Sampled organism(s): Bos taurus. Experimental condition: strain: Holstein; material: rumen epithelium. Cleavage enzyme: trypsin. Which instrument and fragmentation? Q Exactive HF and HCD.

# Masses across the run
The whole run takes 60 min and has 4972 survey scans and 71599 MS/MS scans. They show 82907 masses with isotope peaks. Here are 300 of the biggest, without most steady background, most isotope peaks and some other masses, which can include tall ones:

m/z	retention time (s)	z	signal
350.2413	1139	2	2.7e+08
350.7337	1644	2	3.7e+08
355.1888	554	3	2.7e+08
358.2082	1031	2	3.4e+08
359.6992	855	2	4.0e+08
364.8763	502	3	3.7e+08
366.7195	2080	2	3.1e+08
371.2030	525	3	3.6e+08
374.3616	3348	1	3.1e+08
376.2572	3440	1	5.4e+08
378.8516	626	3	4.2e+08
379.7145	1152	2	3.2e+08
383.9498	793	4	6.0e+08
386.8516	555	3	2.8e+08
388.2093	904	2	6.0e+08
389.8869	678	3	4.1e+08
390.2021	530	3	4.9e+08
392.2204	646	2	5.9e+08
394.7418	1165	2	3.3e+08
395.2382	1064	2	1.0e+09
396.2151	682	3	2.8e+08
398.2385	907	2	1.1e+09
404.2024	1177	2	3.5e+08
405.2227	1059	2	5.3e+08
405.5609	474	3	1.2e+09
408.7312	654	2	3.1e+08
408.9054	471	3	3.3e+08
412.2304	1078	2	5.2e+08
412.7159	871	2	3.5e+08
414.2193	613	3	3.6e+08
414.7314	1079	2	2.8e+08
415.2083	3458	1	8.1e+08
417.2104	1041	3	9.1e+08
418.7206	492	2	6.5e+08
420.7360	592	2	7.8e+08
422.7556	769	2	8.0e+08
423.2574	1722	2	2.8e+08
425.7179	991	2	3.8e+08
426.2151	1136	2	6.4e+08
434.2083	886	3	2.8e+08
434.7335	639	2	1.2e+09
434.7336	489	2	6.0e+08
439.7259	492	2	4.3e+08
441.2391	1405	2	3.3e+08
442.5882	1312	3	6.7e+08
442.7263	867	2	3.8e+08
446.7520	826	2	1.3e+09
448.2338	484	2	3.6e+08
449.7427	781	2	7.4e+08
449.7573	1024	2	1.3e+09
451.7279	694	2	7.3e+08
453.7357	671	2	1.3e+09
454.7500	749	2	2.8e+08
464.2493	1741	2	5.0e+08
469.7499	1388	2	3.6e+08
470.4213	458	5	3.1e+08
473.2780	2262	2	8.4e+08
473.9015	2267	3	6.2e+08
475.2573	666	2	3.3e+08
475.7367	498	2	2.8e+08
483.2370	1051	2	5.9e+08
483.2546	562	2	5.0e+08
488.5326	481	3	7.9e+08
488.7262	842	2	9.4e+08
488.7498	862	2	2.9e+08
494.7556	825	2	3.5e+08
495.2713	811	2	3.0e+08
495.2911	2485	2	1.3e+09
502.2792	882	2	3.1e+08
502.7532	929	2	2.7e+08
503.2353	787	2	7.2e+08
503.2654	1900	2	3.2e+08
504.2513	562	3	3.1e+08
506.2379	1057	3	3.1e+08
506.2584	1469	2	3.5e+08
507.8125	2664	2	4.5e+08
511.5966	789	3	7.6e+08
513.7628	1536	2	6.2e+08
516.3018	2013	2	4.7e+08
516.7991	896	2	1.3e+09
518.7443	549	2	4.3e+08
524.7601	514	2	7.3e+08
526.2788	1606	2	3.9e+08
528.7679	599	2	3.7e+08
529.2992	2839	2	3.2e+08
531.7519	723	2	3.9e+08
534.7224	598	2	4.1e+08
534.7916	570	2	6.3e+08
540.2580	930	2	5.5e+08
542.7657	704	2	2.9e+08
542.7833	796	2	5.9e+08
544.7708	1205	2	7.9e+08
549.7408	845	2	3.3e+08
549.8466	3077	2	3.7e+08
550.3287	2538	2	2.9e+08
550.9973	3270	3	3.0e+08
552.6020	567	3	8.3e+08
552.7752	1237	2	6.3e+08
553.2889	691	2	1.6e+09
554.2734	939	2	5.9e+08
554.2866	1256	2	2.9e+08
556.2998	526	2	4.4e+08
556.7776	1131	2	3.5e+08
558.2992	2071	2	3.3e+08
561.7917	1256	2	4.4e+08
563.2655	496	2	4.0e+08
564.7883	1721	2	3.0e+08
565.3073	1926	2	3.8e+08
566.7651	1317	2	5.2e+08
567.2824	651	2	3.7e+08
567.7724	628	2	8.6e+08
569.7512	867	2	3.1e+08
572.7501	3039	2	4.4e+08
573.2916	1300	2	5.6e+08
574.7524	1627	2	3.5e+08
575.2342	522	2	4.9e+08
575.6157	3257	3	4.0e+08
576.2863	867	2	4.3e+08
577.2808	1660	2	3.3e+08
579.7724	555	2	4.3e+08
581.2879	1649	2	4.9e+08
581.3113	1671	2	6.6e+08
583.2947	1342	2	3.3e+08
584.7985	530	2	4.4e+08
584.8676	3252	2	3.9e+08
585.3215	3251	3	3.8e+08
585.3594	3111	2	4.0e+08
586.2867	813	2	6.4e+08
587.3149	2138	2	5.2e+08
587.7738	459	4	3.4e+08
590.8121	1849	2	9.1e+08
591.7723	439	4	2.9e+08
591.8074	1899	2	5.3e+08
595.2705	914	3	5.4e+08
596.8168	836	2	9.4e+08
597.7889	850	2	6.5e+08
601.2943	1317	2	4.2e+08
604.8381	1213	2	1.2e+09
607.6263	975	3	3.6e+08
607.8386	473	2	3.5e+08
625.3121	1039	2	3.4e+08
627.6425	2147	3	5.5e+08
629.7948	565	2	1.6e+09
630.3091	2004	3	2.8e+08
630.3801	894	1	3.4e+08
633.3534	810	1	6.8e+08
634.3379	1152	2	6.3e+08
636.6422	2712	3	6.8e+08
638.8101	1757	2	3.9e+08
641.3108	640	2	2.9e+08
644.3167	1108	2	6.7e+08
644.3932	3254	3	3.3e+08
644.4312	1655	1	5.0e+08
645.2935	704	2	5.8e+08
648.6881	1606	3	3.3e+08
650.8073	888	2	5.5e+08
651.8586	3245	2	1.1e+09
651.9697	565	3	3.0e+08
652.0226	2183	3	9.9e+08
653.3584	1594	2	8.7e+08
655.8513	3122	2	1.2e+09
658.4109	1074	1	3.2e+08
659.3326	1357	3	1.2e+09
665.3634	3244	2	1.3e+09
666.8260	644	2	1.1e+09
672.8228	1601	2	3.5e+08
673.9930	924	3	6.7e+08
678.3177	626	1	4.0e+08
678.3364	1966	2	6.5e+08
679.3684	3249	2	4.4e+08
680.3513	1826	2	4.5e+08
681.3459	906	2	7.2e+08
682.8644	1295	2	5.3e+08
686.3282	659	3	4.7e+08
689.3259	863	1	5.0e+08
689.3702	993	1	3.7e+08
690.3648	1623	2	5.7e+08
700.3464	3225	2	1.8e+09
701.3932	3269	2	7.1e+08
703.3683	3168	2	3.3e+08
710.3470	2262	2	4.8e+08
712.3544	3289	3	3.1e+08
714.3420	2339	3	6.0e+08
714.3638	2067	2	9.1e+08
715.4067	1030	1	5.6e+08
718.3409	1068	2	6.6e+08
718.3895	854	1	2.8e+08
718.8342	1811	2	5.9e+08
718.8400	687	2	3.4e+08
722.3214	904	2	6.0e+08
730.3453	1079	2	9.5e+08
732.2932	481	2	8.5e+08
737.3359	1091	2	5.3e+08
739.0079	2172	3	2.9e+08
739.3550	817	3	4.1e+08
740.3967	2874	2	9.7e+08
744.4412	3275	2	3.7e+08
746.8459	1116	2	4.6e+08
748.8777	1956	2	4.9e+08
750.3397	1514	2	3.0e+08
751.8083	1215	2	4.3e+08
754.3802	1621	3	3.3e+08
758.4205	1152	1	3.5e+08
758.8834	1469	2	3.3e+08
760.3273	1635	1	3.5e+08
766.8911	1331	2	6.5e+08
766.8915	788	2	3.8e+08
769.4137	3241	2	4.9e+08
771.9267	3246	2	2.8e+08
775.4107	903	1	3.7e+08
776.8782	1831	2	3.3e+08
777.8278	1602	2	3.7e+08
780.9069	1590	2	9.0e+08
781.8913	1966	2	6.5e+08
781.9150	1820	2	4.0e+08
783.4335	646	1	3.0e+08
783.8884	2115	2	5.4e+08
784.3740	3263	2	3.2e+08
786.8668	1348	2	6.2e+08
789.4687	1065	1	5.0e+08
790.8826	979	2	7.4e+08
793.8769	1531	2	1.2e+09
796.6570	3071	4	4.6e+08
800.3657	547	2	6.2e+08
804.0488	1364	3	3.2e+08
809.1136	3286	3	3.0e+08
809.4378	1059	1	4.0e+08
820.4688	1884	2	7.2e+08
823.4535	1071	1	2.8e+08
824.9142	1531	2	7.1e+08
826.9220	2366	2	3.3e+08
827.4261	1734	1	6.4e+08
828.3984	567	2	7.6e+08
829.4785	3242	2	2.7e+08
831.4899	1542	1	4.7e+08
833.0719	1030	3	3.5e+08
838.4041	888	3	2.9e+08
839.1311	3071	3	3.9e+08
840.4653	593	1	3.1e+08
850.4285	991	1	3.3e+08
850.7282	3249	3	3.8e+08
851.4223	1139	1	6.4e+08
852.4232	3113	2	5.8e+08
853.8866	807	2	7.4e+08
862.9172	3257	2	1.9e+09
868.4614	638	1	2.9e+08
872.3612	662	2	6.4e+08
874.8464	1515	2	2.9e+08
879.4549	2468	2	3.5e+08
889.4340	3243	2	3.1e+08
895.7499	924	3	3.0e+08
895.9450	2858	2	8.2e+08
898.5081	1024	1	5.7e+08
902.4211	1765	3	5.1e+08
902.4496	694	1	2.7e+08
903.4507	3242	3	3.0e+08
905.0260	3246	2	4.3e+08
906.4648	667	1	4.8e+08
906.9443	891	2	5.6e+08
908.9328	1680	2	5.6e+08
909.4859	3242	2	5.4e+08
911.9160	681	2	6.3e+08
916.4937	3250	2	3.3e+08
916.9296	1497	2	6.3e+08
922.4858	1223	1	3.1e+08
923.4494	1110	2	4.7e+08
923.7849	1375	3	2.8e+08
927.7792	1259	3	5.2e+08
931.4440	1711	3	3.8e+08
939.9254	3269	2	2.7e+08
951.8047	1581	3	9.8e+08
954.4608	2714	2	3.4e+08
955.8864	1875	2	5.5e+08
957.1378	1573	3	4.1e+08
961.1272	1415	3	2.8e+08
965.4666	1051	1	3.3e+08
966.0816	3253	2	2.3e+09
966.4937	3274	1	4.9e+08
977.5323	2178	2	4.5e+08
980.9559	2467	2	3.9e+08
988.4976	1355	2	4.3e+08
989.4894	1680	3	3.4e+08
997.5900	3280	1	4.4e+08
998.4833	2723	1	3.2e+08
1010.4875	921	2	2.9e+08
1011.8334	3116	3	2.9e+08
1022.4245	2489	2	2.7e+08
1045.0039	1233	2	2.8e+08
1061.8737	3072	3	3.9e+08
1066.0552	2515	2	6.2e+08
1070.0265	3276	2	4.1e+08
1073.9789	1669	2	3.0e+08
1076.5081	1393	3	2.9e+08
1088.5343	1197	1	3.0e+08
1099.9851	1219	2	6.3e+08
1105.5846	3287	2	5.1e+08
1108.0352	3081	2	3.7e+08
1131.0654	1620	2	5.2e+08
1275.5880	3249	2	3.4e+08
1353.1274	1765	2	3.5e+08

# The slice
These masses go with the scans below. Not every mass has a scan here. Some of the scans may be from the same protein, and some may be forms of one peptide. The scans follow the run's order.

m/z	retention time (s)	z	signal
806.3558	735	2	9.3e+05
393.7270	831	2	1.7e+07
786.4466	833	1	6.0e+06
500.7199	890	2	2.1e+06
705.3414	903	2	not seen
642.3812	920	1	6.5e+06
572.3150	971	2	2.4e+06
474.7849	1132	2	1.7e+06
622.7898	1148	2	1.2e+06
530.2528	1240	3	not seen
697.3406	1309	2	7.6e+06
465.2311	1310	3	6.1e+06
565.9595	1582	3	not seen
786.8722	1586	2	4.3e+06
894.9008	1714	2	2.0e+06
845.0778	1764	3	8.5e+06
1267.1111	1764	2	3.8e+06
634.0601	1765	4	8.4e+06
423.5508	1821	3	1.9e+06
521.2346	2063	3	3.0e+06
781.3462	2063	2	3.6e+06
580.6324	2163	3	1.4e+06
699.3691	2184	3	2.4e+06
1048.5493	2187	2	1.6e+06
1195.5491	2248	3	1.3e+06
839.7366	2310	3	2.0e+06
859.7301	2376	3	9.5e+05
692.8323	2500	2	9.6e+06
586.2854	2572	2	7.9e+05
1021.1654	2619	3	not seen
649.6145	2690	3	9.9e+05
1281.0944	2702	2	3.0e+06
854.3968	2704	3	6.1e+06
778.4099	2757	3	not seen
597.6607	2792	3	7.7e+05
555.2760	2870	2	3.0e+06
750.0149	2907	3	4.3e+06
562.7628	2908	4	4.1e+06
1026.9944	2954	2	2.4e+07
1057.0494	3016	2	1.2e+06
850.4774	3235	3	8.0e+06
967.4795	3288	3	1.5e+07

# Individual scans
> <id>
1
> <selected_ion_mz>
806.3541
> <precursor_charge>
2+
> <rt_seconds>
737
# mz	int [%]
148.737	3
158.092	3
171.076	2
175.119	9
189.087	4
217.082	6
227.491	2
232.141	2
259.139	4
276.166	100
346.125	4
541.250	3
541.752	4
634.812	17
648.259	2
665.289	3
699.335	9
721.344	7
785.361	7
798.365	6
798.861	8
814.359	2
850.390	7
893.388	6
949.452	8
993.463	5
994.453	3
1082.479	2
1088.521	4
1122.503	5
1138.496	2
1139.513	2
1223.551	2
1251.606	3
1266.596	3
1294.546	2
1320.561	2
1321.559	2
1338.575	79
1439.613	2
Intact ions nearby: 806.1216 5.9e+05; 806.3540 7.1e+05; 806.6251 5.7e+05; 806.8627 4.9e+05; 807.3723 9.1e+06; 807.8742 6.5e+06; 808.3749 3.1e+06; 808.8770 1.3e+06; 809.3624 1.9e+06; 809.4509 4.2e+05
Identified fragments:
y14	1338.575
y1	175.119
y1-NH3	158.092
y14-NH3	1321.559
y14-H2O	1320.561
y12	1138.496
y8	814.359
Plausible peptides:
* IC(cam)EAGPP(ox)GPP(ox)GSP(ox)GDR (prob. 0.25)
From: Collagen type IV alpha 5 chain (COL4A5, A0A3Q1M0M2), if the peptide is right

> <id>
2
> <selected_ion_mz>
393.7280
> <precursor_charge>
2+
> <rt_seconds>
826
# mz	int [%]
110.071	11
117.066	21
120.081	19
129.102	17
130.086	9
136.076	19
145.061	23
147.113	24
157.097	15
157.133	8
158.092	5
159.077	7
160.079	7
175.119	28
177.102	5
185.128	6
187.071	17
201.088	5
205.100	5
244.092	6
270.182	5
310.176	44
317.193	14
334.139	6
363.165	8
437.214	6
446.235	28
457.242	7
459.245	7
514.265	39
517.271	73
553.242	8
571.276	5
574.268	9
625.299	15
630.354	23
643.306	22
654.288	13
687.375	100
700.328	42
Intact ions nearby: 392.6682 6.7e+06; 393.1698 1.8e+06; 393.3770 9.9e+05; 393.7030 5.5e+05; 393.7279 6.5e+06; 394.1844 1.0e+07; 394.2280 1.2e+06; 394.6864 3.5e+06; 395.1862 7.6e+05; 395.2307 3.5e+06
Identified fragments:
y7	687.375
y5	517.271
y1	175.119
y4	446.235
y6	630.354
a2	129.102
b2	157.097
y3	317.193
internal-LA-CO	157.133
internal-LA	185.128
b3	270.182
y1-NH3	158.092
internal-AE	201.088
Plausible peptides:
* VGLAEAAR (prob. 0.99)
From: Cathepsin D (CTSD, P80209)
Probably mixed in: SGEGFYK, 2+, precursor 394.18. Ions: b2 145.061, y1 147.113, y2 310.176, y3 457.242, y4 514.265, y5 643.306, y6 700.328

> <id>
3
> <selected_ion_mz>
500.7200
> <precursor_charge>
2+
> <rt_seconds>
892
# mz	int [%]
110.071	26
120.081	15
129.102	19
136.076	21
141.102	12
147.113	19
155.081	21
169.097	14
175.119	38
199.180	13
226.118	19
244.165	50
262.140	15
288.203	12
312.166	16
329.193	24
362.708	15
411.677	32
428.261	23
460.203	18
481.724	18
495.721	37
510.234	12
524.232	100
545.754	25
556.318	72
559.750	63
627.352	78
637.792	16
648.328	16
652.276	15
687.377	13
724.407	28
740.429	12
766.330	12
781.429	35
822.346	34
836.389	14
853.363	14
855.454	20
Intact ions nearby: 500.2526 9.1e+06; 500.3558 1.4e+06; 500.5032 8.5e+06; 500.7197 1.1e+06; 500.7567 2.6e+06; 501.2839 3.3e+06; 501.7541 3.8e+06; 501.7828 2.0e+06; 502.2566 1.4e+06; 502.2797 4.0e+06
Identified fragments:
y1	175.119
imm(F)	120.081
y7	853.363
y6	766.330
Plausible peptides:
* FSC(cam)QAMTR (prob. 0.90)
From: Family with sequence similarity 83 member H (FAM83H, A0A3Q1M4P9)

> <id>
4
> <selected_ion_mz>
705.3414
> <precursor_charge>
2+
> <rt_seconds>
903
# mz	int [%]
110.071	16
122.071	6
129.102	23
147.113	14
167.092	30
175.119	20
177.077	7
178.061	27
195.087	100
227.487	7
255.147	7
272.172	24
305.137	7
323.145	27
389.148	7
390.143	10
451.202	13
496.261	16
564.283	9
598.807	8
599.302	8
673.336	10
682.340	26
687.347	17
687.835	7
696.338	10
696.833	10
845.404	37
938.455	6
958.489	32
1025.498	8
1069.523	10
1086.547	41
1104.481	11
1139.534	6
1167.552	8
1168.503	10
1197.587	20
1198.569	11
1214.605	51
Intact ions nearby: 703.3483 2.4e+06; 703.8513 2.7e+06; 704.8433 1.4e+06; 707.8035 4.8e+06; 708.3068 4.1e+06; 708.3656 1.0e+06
Identified fragments:
y1-H2O	129.102
y1	147.113
y10	1168.503
prec-NH3²⁺	696.833
prec-H2O²⁺	696.338
prec-CH4SO²⁺	673.336
Plausible peptides:
* KLGEM(ox)WSEQSAK (prob. 0.60)
From: High mobility group protein B2 (HMGB2, P40673), if the peptide is right

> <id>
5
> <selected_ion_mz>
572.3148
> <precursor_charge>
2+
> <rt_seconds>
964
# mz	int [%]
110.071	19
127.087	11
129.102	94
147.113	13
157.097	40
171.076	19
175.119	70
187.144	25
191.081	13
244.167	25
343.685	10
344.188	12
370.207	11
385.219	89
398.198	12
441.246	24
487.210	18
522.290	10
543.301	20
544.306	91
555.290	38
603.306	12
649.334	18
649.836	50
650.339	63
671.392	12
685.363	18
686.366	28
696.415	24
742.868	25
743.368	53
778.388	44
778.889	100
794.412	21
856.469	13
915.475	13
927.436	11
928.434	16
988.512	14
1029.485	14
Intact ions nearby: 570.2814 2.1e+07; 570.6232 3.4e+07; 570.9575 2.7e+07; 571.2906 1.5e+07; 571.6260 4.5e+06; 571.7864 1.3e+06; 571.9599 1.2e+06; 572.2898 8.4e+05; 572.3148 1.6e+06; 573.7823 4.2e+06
Identified fragments:
y1-H2O	129.102
y2	244.167
b7	649.334
y1	147.113
a2	127.087
Plausible peptides:
* GPPPRSGGPPPK (prob. 0.35)

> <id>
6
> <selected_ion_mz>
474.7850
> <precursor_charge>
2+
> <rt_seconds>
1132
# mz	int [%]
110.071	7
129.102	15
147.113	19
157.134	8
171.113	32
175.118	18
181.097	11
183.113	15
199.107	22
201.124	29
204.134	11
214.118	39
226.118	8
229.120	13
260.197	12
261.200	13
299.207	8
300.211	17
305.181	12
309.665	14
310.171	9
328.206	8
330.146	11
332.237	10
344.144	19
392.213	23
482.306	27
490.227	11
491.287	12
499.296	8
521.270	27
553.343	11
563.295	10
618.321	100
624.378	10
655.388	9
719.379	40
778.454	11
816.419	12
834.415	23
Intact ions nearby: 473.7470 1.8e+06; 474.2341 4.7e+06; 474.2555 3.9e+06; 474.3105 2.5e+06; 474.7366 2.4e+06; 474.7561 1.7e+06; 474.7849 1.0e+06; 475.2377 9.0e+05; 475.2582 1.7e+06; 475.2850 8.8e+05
Identified fragments:
b2	171.113
y4	482.306
y1	175.118
y5	553.343
y8	778.454
y6	624.378
Plausible peptides:
* VAGPAAPPLR (prob. 0.99)
From: Synemin (SYNM, E1BIS6)

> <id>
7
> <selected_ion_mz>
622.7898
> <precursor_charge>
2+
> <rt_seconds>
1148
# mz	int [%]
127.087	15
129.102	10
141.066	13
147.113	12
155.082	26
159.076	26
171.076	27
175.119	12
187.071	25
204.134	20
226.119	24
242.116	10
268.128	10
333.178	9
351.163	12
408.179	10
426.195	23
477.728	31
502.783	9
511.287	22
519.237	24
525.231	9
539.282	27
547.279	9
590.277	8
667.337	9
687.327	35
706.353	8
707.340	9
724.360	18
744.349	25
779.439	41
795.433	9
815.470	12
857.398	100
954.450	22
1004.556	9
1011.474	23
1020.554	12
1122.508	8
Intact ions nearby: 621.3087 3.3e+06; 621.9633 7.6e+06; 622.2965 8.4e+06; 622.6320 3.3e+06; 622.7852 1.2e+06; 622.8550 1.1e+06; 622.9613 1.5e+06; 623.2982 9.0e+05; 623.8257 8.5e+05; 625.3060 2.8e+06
Identified fragments:
y1	147.113
y1-H2O	129.102
Plausible peptides:
* TPAQYDASELK with a sodium ion in place of a proton (+21.982 Da); the site is not settled (prob. 0.35)
* ASVGFGGSC(cam)FQK (prob. 0.15)
More than one peptide fits the precursor and some of the fragments.
From: Annexin A2 (ANXA2, P04272), if the peptide is right

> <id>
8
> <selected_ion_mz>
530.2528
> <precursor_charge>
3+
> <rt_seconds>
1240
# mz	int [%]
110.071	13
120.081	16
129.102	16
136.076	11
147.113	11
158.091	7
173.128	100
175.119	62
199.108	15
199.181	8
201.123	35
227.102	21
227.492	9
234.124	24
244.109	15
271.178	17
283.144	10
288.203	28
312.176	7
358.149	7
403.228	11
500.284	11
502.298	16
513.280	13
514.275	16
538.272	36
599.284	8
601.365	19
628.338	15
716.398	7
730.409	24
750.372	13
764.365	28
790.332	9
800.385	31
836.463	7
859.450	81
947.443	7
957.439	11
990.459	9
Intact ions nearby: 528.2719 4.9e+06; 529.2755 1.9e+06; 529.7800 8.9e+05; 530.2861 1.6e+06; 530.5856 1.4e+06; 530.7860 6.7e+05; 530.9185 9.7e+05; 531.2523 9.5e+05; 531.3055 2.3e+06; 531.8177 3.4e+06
Identified fragments:
y1	175.119
y4	538.272
y6	764.365
imm(H)	110.071
y8	990.459
b6	599.284
y1-NH3	158.091
y2	312.176
Plausible peptides:
* LGPEMAPEPEPEHR (prob. 0.90)
From: Family with sequence similarity 83 member H (FAM83H, A0A3Q1M4P9)

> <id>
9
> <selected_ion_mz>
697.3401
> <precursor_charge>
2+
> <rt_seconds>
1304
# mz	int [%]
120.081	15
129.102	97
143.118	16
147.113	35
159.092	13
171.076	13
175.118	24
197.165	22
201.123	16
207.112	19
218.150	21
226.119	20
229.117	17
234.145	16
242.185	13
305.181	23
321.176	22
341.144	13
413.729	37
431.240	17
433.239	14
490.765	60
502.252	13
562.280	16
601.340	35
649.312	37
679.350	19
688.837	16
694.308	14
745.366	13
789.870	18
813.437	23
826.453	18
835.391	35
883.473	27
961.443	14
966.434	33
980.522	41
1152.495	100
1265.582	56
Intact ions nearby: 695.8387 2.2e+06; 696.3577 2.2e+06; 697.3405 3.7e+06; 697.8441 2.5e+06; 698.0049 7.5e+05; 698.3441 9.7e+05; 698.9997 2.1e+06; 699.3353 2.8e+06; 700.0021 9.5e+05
Identified fragments:
y10	1152.495
y1-H2O	129.102
y11	1265.582
y6	649.312
y1	147.113
y7	835.391
y8	966.434
y3	305.181
y2	218.150
y2-NH3	201.123
y5	562.280
b8	961.443
y4	433.239
b6	745.366
b2	242.185
imm(W)	159.092
Plausible peptides:
* KLGEMWSEQSAK (prob. 0.99)
From: High mobility group protein B2 (HMGB2, P40673)

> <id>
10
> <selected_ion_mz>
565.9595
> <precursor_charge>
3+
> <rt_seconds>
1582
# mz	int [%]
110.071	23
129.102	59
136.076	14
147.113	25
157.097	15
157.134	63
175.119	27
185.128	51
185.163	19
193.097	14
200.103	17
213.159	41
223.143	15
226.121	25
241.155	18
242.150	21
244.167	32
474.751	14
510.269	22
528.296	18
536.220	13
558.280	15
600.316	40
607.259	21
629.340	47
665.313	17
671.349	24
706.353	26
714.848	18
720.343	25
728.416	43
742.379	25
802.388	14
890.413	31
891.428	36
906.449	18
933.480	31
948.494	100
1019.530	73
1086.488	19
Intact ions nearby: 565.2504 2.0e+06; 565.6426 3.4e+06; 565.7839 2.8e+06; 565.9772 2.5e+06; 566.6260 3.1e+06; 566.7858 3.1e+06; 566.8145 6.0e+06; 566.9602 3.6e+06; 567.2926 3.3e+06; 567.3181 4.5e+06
Identified fragments:
y7	948.494
y1-H2O	129.102
b2	213.159
y2	244.167
y1	147.113
y5-NH3	671.349
imm(H)	110.071
a2	185.163
y10²⁺	665.313
imm(Y)	136.076
y7²⁺	474.751
Plausible peptides:
* VLPGDHEYPKC(cam)RPK (prob. 0.70)
From: Trafficking protein particle complex subunit 11 (TRAPPC11, A6QLC7), if the peptide is right

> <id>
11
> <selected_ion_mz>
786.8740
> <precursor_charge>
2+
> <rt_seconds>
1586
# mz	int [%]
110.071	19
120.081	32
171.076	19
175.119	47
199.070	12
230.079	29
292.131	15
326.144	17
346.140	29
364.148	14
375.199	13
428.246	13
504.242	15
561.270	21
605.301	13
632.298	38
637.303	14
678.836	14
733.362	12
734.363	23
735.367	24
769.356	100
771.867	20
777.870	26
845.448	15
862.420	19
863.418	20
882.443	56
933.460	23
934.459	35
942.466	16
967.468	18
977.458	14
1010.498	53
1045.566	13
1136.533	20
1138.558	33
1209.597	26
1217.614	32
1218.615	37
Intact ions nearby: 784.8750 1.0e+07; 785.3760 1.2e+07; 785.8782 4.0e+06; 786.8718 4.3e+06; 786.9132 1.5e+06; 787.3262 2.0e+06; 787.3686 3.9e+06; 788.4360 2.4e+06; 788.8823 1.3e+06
Identified fragments:
y6	769.356
y7	882.443
y8	1010.498
y1	175.119
y5	632.298
y9	1138.558
imm(F)	120.081
b3-H2O	346.140
y10	1209.597
prec-H2O²⁺	777.870
y9-NH3²⁺	561.270
imm(H)	110.071
y4	504.242
b3	364.148
y11²⁺	678.836
y10²⁺	605.301
y3	375.199
b2-H2O	199.070
Plausible peptides:
* ESFAQQLHQEAER (prob. 0.99)
From: Family with sequence similarity 83 member H (FAM83H, A0A3Q1M4P9)

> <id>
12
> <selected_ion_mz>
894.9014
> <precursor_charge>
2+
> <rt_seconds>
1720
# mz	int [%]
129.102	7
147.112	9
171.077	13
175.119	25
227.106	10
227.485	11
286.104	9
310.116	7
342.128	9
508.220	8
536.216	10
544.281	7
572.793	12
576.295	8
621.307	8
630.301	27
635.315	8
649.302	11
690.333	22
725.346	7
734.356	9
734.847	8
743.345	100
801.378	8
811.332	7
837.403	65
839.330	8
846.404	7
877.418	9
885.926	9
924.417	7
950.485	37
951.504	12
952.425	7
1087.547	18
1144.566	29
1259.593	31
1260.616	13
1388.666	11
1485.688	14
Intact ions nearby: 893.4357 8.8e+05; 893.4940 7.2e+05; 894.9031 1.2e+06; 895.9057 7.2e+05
Identified fragments: none
Plausible peptides: no reliable match

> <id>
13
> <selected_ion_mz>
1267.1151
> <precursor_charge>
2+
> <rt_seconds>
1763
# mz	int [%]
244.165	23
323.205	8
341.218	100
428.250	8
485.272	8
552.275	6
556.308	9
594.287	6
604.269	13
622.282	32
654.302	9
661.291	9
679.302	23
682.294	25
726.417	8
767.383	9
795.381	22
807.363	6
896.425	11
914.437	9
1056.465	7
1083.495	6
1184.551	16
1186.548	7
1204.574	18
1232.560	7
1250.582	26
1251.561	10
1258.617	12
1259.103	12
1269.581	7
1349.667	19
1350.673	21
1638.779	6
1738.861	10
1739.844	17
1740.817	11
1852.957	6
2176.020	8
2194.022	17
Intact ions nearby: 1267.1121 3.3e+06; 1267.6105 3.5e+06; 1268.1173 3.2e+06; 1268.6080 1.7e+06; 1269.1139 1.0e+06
Identified fragments:
y3	341.218
b6	682.294
y2	244.165
b7	795.381
y13+i	1350.673
y13	1349.667
b10	1184.551
b8	896.425
y16	1738.861
y6	556.308
a6	654.302
a7	767.383
y4	428.250
y5	485.272
y8	726.417
y3-H2O	323.205
b9	1056.465
Plausible peptides:
* VGEVC(cam)HITC(cam)KPEYAYGLAGSPPK (prob. 0.99)
From: Peptidyl-prolyl cis-trans isomerase FKBP4 (FKBP4, Q9TRY0)

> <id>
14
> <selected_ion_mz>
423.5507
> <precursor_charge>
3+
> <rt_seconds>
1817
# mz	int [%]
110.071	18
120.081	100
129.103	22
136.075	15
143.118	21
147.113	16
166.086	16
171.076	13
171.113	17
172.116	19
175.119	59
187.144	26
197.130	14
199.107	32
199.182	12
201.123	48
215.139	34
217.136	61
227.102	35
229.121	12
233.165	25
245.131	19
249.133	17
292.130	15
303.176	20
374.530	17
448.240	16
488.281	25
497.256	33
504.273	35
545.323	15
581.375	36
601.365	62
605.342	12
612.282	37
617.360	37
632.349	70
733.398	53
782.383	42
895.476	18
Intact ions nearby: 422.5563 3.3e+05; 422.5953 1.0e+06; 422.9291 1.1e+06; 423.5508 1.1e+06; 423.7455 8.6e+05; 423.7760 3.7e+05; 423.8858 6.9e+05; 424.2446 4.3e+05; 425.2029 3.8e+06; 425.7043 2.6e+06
Identified fragments:
imm(F)	120.081
a2	217.136
y1	175.119
y7	782.383
y5	612.282
y4	497.256
y2	303.176
b2	245.131
imm(H)	110.071
y8	895.476
y4²⁺	249.133
y10³⁺	374.530
y8²⁺	448.240
Plausible peptides:
* FPELGLDGHQR (prob. 0.99)
From: Family with sequence similarity 83 member H (FAM83H, A0A3Q1M4P9)

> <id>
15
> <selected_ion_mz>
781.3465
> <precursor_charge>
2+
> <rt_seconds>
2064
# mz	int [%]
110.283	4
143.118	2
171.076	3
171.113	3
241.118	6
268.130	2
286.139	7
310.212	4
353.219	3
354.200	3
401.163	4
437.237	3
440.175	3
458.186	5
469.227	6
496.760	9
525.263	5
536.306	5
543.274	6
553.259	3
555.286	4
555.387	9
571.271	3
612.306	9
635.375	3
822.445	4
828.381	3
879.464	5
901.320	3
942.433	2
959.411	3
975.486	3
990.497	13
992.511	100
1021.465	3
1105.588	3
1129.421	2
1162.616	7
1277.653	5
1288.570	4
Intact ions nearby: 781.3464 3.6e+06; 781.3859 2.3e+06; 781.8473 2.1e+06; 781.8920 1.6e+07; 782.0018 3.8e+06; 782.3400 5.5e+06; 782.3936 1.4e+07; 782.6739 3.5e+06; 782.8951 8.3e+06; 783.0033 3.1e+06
Identified fragments:
y10	1288.570
y6	828.381
y7	959.411
Plausible peptides:
* LC(cam)TDLMNC(cam)LHER (prob. 0.90)
From: Protein kinase C and casein kinase substrate in neurons 2 (PACSIN2, Q1RMR9)

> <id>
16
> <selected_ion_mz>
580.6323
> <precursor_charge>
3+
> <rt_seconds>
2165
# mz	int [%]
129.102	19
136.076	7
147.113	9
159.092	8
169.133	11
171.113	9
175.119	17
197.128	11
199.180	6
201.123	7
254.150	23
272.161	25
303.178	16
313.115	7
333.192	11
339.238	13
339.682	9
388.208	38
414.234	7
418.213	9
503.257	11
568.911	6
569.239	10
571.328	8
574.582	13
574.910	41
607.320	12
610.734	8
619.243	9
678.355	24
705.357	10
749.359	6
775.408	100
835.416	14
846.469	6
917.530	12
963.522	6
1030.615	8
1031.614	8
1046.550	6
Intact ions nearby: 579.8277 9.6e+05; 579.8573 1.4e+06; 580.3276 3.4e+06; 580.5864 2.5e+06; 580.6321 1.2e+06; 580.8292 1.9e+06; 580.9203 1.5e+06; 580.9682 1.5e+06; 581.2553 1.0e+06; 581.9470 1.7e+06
Identified fragments:
y1-H2O	129.102
y7	835.416
b7	705.357
y1	147.113
y7²⁺	418.213
b2	171.113
imm(Y)	136.076
Plausible peptides:
* LGGKDYALSPEDYALK (prob. 0.90)
From: Cathepsin D (CTSD, P80209)

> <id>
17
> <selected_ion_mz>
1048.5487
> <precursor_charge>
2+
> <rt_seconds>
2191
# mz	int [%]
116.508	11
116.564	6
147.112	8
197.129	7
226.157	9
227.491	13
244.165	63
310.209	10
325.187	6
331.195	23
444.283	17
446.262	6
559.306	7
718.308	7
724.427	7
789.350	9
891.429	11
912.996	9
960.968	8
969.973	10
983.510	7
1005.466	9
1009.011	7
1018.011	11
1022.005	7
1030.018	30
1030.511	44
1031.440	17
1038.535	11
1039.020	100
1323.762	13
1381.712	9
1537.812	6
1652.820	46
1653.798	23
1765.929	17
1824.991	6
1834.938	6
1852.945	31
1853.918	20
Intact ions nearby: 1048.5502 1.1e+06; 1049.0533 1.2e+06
Identified fragments:
y2	244.165
b17	1652.820
b19	1852.945
y3	331.195
y4	444.283
b18	1765.929
y12	1323.762
y2-H2O	226.157
b14	1381.712
y18²⁺	912.996
y1	147.112
y5	559.306
y18	1824.991
b19-H2O	1834.938
b16	1537.812
Plausible peptides:
* AAESGAQSAPLRLEGVDISPK (prob. 0.90)
From: Peptidyl-prolyl cis-trans isomerase FKBP4 (FKBP4, Q9TRY0)

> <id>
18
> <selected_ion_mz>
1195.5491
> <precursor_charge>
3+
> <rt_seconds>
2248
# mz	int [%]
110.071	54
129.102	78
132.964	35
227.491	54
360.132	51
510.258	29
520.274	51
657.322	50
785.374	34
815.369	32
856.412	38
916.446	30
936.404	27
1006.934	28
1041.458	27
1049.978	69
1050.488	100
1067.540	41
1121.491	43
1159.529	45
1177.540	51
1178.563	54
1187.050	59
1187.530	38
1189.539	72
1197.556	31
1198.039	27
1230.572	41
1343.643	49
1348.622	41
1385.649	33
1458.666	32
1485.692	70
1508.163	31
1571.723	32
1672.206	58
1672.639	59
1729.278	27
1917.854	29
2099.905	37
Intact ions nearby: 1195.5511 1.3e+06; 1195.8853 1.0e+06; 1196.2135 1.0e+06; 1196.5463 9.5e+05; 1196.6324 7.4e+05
Identified fragments:
y20²⁺+i	1050.488
y1-H2O	129.102
prec-NH3³⁺	1189.539
b13	1485.692
y20²⁺	1049.978
imm(H)	110.071
b21²⁺	1177.540
y5	520.274
y6	657.322
y13	1343.643
y11	1159.529
b12	1348.622
y12	1230.572
b7	815.369
y14	1458.666
y23²⁺	1197.556
y9	916.446
b18²⁺	1006.934
y20-NH3²⁺	1041.458
Plausible peptides:
* KLAEEEDLFDSAHPEEGDLDLANESTAHAQSSK isolated at M+1 (prob. 0.90)
From: Scaffold attachment factor B (SAFB, A0AAF6DM79)

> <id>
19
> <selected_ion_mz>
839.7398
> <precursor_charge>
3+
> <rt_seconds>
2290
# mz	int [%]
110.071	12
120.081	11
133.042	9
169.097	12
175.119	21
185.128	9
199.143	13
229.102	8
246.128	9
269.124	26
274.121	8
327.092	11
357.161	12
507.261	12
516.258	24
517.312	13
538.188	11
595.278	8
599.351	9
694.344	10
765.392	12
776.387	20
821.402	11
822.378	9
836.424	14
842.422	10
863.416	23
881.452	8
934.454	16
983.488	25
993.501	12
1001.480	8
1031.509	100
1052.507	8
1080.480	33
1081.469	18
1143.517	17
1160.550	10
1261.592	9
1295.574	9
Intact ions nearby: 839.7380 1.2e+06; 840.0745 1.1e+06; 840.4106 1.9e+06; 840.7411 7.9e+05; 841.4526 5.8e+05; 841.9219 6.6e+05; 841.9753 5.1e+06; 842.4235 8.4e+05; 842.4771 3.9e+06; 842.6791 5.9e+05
Identified fragments:
y11	1031.509
b10	983.488
y11²⁺	516.258
y9	863.416
y1	175.119
y8	776.387
b11	1143.517
y10	934.454
b9	836.424
y5	517.312
y11-H2O²⁺	507.261
b8	765.392
imm(H)	110.071
internal-PA	169.097
imm(F)	120.081
y12	1160.550
b7	694.344
internal-C(cam)L-CO	246.128
imm(C(cam))	133.042
y13	1261.592
b2	185.128
internal-C(cam)L	274.121
b6	595.278
Plausible peptides:
* LASGEHVAAFC(cam)LTEPASGSDAASIR (prob. 0.99)
From: Complex I assembly factor ACAD9, mitochondrial (ACAD9, A0A3Q1MP25)

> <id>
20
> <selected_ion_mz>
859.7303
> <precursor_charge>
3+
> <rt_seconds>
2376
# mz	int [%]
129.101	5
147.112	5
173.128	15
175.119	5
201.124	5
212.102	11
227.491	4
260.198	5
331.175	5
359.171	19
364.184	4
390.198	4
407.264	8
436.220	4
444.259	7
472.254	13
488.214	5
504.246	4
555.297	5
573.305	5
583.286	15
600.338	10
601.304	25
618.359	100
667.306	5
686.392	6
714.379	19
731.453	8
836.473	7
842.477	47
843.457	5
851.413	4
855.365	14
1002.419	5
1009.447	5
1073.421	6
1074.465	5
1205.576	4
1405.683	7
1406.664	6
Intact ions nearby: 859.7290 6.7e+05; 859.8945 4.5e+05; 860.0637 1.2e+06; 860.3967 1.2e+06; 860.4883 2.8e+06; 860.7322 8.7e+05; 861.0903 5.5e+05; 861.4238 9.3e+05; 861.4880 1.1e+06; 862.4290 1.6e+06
Identified fragments:
a2	173.128
y7	855.365
b13	1405.683
y9	1073.421
b2	201.124
y5	667.306
y1-H2O	129.101
y8	1002.419
y9-CH4SO	1009.447
y1	147.112
y4	504.246
b3	364.184
y3	390.198
Plausible peptides:
* TVYLVHNFTESGGVAM(ox)GMYNQDK (prob. 0.90)
From: Isocitrate dehydrogenase [NADP] cytoplasmic (IDH1, Q9XSG3)

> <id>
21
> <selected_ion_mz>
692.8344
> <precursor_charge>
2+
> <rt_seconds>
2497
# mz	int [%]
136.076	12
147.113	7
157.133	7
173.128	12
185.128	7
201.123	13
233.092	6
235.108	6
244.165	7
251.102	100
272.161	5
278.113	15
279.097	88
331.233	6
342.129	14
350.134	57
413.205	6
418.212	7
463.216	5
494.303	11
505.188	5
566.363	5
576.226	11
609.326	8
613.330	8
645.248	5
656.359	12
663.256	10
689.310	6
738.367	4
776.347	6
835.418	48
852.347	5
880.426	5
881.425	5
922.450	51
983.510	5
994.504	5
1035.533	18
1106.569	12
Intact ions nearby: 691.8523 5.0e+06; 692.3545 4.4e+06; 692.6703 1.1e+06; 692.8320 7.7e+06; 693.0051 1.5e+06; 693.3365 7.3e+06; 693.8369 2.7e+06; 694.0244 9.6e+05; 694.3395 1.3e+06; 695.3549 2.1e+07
Compared with scan 16, this peptide measures about 355.22 Da lighter. The peaks in common include that scan's y1, y7 and y7²⁺. Shifted by that mass: scan 16's b7 to 350.134 (b3 here).
Identified fragments:
a2	251.102
b2	279.097
b3	350.134
y8	922.450
y7	835.418
y9	1035.533
internal-PED	342.129
internal-LS	201.123
y10	1106.569
imm(Y)	136.076
internal-LS-CO	173.128
internal-PEDYA	576.226
y5	609.326
internal-AL-CO	157.133
y1	147.113
y7²⁺	418.212
internal-AL	185.128
internal-YA	235.108
y3	331.233
b7	776.347
internal-PEDYAL	689.310
internal-PEDY	505.188
b4	463.216
internal-ALS	272.161
y6	738.367
Plausible peptides:
* DYALSPEDYALK (prob. 0.99)
From: Cathepsin D (CTSD, P80209)

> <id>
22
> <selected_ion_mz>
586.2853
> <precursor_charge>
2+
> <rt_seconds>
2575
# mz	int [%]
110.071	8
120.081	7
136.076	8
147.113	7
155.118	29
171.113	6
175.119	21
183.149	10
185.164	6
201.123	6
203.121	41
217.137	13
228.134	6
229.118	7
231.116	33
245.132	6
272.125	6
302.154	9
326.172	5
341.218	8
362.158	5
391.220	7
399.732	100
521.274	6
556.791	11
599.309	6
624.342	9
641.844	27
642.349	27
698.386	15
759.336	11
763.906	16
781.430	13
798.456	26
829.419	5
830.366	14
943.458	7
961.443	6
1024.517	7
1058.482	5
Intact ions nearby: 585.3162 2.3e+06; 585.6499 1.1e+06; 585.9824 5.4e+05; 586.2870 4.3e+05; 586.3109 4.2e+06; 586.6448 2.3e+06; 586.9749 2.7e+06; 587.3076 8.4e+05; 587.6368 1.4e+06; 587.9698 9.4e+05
Identified fragments:
y1	175.119
y6	830.366
b6	759.336
imm(H)	110.071
y7	943.458
b2	229.118
y4	599.309
a2	201.123
y8	1058.482
Plausible peptides:
* LDIAC(cam)WTHR (prob. 0.99)
From: Cathepsin D (CTSD, P80209)

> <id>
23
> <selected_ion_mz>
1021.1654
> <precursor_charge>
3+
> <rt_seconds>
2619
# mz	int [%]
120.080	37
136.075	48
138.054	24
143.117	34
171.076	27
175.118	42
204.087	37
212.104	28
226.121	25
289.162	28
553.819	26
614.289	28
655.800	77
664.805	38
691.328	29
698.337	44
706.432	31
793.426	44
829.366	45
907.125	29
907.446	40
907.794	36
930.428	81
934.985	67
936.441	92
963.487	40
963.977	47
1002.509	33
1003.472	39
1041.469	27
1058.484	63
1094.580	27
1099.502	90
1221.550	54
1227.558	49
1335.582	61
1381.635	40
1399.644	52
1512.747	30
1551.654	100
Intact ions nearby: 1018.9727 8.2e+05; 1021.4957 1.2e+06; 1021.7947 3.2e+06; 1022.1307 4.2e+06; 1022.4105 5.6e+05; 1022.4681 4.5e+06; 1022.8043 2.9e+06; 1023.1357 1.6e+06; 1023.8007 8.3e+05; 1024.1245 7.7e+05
Identified fragments:
y18²⁺	934.985
y15²⁺	793.426
y1	175.118
y19²⁺	963.487
imm(F)	120.080
a2	143.117
y6	706.432
Plausible peptides:
* GLDGP(ox)P(ox)GPDGLQGP(ox)P(ox)GP(ox)P(ox)GTSSIAHGFLITR (prob. 0.15)
* GLDGPP(ox)GP(ox)DGLQGP(ox)P(ox)GP(ox)P(ox)GTSSIAHGFLITR (prob. 0.15)
The site of the modification is ambiguous.
From: Collagen type IV alpha 5 chain (COL4A5, A0A3Q1M0M2), if the peptide is right

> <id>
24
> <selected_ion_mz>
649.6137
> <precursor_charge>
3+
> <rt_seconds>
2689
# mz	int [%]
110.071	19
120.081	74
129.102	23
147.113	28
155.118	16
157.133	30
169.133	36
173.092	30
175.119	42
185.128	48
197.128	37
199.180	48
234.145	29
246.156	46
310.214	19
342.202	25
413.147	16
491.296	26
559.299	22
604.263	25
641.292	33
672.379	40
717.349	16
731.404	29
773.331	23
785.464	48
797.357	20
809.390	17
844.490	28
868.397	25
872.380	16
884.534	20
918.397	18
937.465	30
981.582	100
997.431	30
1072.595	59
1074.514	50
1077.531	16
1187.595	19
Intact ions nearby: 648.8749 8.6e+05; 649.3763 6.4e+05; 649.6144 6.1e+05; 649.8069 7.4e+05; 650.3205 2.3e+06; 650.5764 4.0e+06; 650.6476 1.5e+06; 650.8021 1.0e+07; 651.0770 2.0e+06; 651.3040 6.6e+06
Identified fragments:
y2	246.156
y1	175.119
y8	997.431
a2	173.092
y5	604.263
y6	717.349
Plausible peptides:
* AEDGSVIDYELIDQDAR with a calcium ion in place of two protons (+37.947 Da); the site is not settled (prob. 0.40)
From: Annexin A2 (ANXA2, P04272), if the peptide is right

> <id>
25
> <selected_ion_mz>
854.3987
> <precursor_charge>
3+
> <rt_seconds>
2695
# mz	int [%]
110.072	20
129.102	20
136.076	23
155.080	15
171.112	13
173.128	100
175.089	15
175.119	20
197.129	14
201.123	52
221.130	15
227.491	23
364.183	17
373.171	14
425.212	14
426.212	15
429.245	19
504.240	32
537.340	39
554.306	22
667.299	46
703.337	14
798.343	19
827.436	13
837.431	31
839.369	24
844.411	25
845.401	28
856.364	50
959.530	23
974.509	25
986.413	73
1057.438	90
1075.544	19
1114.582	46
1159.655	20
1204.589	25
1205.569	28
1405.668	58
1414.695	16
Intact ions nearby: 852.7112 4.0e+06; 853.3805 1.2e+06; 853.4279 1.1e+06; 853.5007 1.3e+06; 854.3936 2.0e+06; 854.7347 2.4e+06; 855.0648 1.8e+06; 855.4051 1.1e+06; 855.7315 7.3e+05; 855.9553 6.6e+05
Against scan 20, this peptide measures about 15.99 Da lighter. Shared peaks include scan 20's b2, b3, b13, y4 and y5. Shifted by that mass: that scan's y8 to 986.413, y9 to 1057.438.
Identified fragments:
a2	173.128
y9	1057.438
y8	986.413
b13	1405.668
b2	201.123
y5	667.299
y4	504.240
b16-NH3²⁺	845.401
b8	974.509
b10	1204.589
imm(Y)	136.076
y1-H2O	129.102
imm(H)	110.072
y6	798.343
b9	1075.544
b3	364.183
y3-NH3	373.171
b13²⁺	703.337
internal-VA	171.112
b7	827.436
Plausible peptides:
* TVYLVHNFTESGGVAMGMYNQDK (prob. 0.99)
From: Isocitrate dehydrogenase [NADP] cytoplasmic (IDH1, Q9XSG3)

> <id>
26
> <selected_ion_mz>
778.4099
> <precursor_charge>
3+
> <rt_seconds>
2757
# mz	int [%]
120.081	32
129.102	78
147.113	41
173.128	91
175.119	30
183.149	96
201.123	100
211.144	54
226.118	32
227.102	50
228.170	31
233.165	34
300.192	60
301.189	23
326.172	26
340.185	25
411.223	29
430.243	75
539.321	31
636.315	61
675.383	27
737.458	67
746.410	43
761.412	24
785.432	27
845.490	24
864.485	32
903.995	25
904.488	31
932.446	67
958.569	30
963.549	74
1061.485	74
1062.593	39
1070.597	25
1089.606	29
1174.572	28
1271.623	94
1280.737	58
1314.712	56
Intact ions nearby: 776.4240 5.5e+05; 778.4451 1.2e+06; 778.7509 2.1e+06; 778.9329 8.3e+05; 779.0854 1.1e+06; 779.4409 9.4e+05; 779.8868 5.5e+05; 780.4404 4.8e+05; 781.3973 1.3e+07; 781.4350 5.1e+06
Identified fragments:
y12	1271.623
y1-H2O	129.102
y3	430.243
b9	963.549
y10	1061.485
b7	737.458
y9	932.446
y12²⁺	636.315
y1	147.113
internal-PVDV	411.223
y11	1174.572
internal-VPE	326.172
internal-PLE	340.185
Plausible peptides:
* VVKPVDVPEVPLEGDTASAPWK (prob. 0.90)
From: Synemin (SYNM, E1BIS6)

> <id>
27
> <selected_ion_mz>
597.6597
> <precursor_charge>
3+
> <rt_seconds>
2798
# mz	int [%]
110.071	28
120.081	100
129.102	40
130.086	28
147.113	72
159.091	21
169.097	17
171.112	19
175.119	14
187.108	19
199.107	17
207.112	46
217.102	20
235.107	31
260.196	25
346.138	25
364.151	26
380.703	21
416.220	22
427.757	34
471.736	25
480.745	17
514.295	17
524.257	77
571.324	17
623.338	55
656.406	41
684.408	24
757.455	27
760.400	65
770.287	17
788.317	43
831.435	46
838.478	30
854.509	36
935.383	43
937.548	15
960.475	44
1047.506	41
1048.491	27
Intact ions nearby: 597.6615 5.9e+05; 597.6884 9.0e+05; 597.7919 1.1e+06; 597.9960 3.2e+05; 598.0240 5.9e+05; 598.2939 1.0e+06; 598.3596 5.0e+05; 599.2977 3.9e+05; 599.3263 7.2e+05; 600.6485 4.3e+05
Identified fragments:
imm(F)	120.081
y1	147.113
y7-NH3	760.400
y1-H2O	129.102
imm(H)	110.071
y1-NH3	130.086
y2	260.196
y7-NH3²⁺	380.703
imm(W)	159.091
y9²⁺	514.295
b2	169.097
Plausible peptides:
* APWAGAPLHLGQGQFLK (prob. 0.90)
From: Nestin (NES, A0AAA9SDR8)
Probably mixed in: FPGIGVLPGVPTGAGVKPK, 3+, precursor 597.69. Ions: b6 571.324, y7 656.406, b7 684.408, y8 757.455, b9 838.478, y9 854.509, b10 937.548

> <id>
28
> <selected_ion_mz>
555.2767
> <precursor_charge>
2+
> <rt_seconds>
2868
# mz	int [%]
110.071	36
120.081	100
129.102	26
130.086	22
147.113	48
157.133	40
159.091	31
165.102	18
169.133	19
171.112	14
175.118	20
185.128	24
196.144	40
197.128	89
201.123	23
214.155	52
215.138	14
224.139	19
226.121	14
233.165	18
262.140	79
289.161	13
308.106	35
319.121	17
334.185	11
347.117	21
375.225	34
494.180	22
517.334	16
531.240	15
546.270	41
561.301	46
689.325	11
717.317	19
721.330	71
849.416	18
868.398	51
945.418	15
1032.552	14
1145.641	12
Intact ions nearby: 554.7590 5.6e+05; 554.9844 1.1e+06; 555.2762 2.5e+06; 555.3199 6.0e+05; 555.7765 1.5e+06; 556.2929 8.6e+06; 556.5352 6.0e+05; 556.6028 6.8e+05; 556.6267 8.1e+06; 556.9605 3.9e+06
Identified fragments:
imm(F)	120.081
y2	262.140
y5	721.330
a2	214.155
y6	868.398
y1	147.113
y4	561.301
prec-H2O²⁺	546.270
internal-FC(cam)	308.106
y3	375.225
imm(W)	159.091
y1-H2O	129.102
y1-NH3	130.086
internal-C(cam)W	347.117
b5-H2O	717.317
b2-H2O	224.139
internal-C(cam)W-CO	319.121
b4-H2O	531.240
b7-H2O	945.418
Plausible peptides:
* QLFC(cam)WIDK (prob. 0.50)
* QLFC(cam)WLDK (prob. 0.50)
I/L variants: identical fragment masses.
From: Phosphatidylinositol transfer protein beta isoform (PITPNB, Q9TR36) (or a close relative)

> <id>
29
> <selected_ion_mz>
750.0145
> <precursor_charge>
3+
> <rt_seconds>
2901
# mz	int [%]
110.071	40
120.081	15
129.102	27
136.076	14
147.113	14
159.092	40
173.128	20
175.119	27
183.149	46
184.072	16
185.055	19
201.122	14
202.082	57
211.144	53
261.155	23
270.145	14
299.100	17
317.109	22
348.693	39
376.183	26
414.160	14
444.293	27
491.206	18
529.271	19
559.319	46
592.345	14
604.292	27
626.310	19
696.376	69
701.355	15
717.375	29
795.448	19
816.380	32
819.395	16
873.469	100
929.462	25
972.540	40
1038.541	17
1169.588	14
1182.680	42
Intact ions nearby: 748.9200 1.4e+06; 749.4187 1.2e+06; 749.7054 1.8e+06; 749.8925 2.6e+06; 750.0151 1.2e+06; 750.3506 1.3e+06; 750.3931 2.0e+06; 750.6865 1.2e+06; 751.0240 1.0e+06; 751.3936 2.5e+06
Identified fragments:
y6	696.376
y5	559.319
imm(H)	110.071
imm(W)	159.092
y6²⁺	348.693
y1	175.119
y4	444.293
a2	173.128
y7	795.448
y9	1038.541
y14²⁺	819.395
imm(Y)	136.076
b2	201.122
b3-H2O	270.145
Plausible peptides:
* VTSYC(cam)HETMTGWVHDVLGR (prob. 0.90)
From: Dipeptidyl peptidase 1 (CTSC, Q3ZCJ8)

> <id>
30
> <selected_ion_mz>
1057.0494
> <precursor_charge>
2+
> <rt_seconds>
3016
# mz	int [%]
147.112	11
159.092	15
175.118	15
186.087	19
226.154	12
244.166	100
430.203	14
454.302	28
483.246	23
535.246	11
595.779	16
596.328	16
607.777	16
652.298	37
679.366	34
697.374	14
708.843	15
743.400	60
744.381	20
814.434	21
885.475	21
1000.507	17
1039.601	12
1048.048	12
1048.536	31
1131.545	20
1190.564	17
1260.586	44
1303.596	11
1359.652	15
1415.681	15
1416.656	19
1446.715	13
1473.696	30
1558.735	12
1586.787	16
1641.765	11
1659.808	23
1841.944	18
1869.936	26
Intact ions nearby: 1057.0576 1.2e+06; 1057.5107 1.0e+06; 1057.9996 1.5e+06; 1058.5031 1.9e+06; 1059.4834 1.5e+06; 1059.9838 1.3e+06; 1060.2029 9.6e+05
Identified fragments:
y2	244.166
b12²⁺	652.298
prec-NH3²⁺	1048.536
y4	454.302
b18	1869.936
b16	1659.808
b13	1416.656
a18	1841.944
b11-H2O²⁺	607.777
b13²⁺	708.843
b4	430.203
y2-H2O	226.154
prec-H2O²⁺	1048.048
b15	1558.735
b12	1303.596
b16-H2O	1641.765
y1	147.112
Plausible peptides:
* RGTDEC(cam)AIESIALAATPIPK (prob. 0.90)
From: Dipeptidyl peptidase 1 (CTSC, Q3ZCJ8)
Probably mixed in: GQVGGEINVEMDAAPGVDLSR, 2+, precursor 1057.51. Ions: y1 175.118, b2 186.087, y7 743.400, y9 885.475, y10 1000.507, y11 1131.545, y12 1260.586, y13 1359.652, y14 1473.696, y15 1586.787

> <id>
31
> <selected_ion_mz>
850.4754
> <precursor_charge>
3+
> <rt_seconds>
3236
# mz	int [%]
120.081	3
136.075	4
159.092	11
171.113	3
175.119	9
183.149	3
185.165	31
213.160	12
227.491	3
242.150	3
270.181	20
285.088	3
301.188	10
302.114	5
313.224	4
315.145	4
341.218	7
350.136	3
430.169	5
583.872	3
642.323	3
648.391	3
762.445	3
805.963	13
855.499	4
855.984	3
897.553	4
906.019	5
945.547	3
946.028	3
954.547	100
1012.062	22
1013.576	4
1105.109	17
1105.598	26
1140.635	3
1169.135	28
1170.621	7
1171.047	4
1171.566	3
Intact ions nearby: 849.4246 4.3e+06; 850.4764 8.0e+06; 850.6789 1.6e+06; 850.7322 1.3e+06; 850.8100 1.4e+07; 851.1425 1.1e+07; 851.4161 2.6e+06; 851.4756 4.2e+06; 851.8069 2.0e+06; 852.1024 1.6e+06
Identified fragments:
y17²⁺	954.547
a2	185.165
y21²⁺	1169.135
y18²⁺	1012.062
b3	270.181
y19²⁺	1105.109
y14²⁺	805.963
b2	213.160
imm(W)	159.092
y1	175.119
b4	341.218
internal-WD	302.114
y16²⁺	906.019
internal-GAWD	430.169
y8	897.553
a4	313.224
y15²⁺	855.499
internal-GAW	315.145
internal-QI	242.150
y10²⁺	583.872
internal-IG	171.113
y17-NH3²⁺	946.028
b6	642.323
y11²⁺	648.391
y17-H2O²⁺	945.547
y13²⁺	762.445
Plausible peptides:
* VIGAWDPTVSVEEIRPQITALVR (prob. 0.99)
From: Glutathione peroxidase 7 (GPX7, A6QLY2)

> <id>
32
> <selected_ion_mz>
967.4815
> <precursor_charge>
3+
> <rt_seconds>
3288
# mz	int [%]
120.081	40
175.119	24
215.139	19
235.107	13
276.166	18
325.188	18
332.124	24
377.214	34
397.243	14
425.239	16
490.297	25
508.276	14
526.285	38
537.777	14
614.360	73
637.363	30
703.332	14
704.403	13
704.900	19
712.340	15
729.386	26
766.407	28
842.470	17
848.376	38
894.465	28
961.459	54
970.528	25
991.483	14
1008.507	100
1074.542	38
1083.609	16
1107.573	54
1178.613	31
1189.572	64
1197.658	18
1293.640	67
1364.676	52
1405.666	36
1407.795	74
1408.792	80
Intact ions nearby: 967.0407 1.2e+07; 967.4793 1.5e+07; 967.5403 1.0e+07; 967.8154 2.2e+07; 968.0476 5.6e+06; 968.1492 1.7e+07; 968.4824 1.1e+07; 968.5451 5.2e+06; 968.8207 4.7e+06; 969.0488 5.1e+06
Identified fragments:
y8	1008.507
y11	1293.640
b12	1189.572
b10	961.459
y9	1107.573
y12	1364.676
imm(F)	120.081
b9	848.376
b11	1074.542
b14-H2O	1405.666
y3	377.214
y10	1178.613
y5	637.363
y7	894.465
y6	766.407
y4	490.297
y1	175.119
internal-LT	215.139
y2	276.166
y8-NH3	991.483
internal-FS	235.107
Plausible peptides:
* VPSSYGAGELLDFSLADAVNQEFLTTR (prob. 0.99)
From: Desmin (DES, O62654)

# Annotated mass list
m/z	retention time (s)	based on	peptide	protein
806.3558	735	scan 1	IC(cam)EAGPP(ox)GPP(ox)GSP(ox)GDR (only a guess)	COL4A5, if the peptide is right
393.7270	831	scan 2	VGLAEAAR	CTSD
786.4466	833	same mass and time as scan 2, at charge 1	VGLAEAAR	CTSD
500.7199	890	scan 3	FSC(cam)QAMTR	FAM83H
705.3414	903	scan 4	KLGEM(ox)WSEQSAK (uncertain)	HMGB2, if the peptide is right
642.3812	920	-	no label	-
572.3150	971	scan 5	GPPPRSGGPPPK (only a guess)	-
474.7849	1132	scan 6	VAGPAAPPLR	SYNM
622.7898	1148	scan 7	TPAQYDASELK + a sodium ion in place of a proton (+21.982 Da) (site open) (only a guess)	ANXA2, if the peptide is right
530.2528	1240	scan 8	LGPEMAPEPEPEHR	FAM83H
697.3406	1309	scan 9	KLGEMWSEQSAK	HMGB2
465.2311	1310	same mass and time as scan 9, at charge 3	KLGEMWSEQSAK	HMGB2
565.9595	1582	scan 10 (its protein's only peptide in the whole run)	VLPGDHEYPKC(cam)RPK (uncertain)	TRAPPC11, if the peptide is right (rests on one peptide)
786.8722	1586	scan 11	ESFAQQLHQEAER	FAM83H
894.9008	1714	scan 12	no label	-
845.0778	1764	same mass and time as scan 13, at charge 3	VGEVC(cam)HITC(cam)KPEYAYGLAGSPPK	FKBP4
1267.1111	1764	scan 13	VGEVC(cam)HITC(cam)KPEYAYGLAGSPPK	FKBP4
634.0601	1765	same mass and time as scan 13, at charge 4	VGEVC(cam)HITC(cam)KPEYAYGLAGSPPK	FKBP4
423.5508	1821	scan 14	FPELGLDGHQR	FAM83H
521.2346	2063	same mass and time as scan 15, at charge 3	LC(cam)TDLMNC(cam)LHER	PACSIN2
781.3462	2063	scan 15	LC(cam)TDLMNC(cam)LHER	PACSIN2
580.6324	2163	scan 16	LGGKDYALSPEDYALK	CTSD
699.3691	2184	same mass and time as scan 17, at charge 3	AAESGAQSAPLRLEGVDISPK	FKBP4
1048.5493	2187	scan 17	AAESGAQSAPLRLEGVDISPK	FKBP4
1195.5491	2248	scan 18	KLAEEEDLFDSAHPEEGDLDLANESTAHAQSSK isolated at M+1	SAFB
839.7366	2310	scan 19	LASGEHVAAFC(cam)LTEPASGSDAASIR	ACAD9
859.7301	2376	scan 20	TVYLVHNFTESGGVAM(ox)GMYNQDK	IDH1
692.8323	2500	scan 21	DYALSPEDYALK	CTSD
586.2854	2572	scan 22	LDIAC(cam)WTHR	CTSD
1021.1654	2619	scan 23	GLDGP(ox)P(ox)GPDGLQGP(ox)P(ox)GP(ox)P(ox)GTSSIAHGFLITR (only a guess)	COL4A5, if the peptide is right
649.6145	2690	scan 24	AEDGSVIDYELIDQDAR and a calcium ion in place of two protons (+37.947 Da), position not fixed by the fragments (only a guess)	ANXA2, if the peptide is right
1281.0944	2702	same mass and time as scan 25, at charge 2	TVYLVHNFTESGGVAMGMYNQDK	IDH1
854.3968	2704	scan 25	TVYLVHNFTESGGVAMGMYNQDK	IDH1
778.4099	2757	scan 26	VVKPVDVPEVPLEGDTASAPWK	SYNM
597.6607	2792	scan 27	APWAGAPLHLGQGQFLK	NES
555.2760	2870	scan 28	QLFC(cam)WIDK (I or L uncertain)	PITPNB (or a close relative)
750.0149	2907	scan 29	VTSYC(cam)HETMTGWVHDVLGR	CTSC
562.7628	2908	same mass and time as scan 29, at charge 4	VTSYC(cam)HETMTGWVHDVLGR	CTSC
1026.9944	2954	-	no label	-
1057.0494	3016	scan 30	RGTDEC(cam)AIESIALAATPIPK	CTSC
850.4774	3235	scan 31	VIGAWDPTVSVEEIRPQITALVR	GPX7
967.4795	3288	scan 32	VPSSYGAGELLDFSLADAVNQEFLTTR	DES

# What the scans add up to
- Scans 2, 16, 21 and 22: 4 peptides of Cathepsin D (CTSD, P80209). These scans cover residues 93-101, 320-335 and 382-389 of its 390 residues.
- Scans 3, 8, 11 and 14: 4 peptides of Family with sequence similarity 83 member H (FAM83H, A0A3Q1M4P9). These scans cover residues 689-699, 740-761 and 990-1002 of its 1372 residues.
- Scans 6 and 26: 2 peptides of Synemin (SYNM, E1BIS6). These scans cover residues 247-256 and 956-977 of its 1624 residues.
- Scans 13 and 17: 2 peptides of Peptidyl-prolyl cis-trans isomerase FKBP4 (FKBP4, Q9TRY0). These scans cover residues 8-28 and 99-121 of its 459 residues.
- Scans 29 and 30: 2 peptides of Dipeptidyl peptidase 1 (CTSC, Q3ZCJ8). These scans cover residues 114-132 and 443-462 of its 463 residues.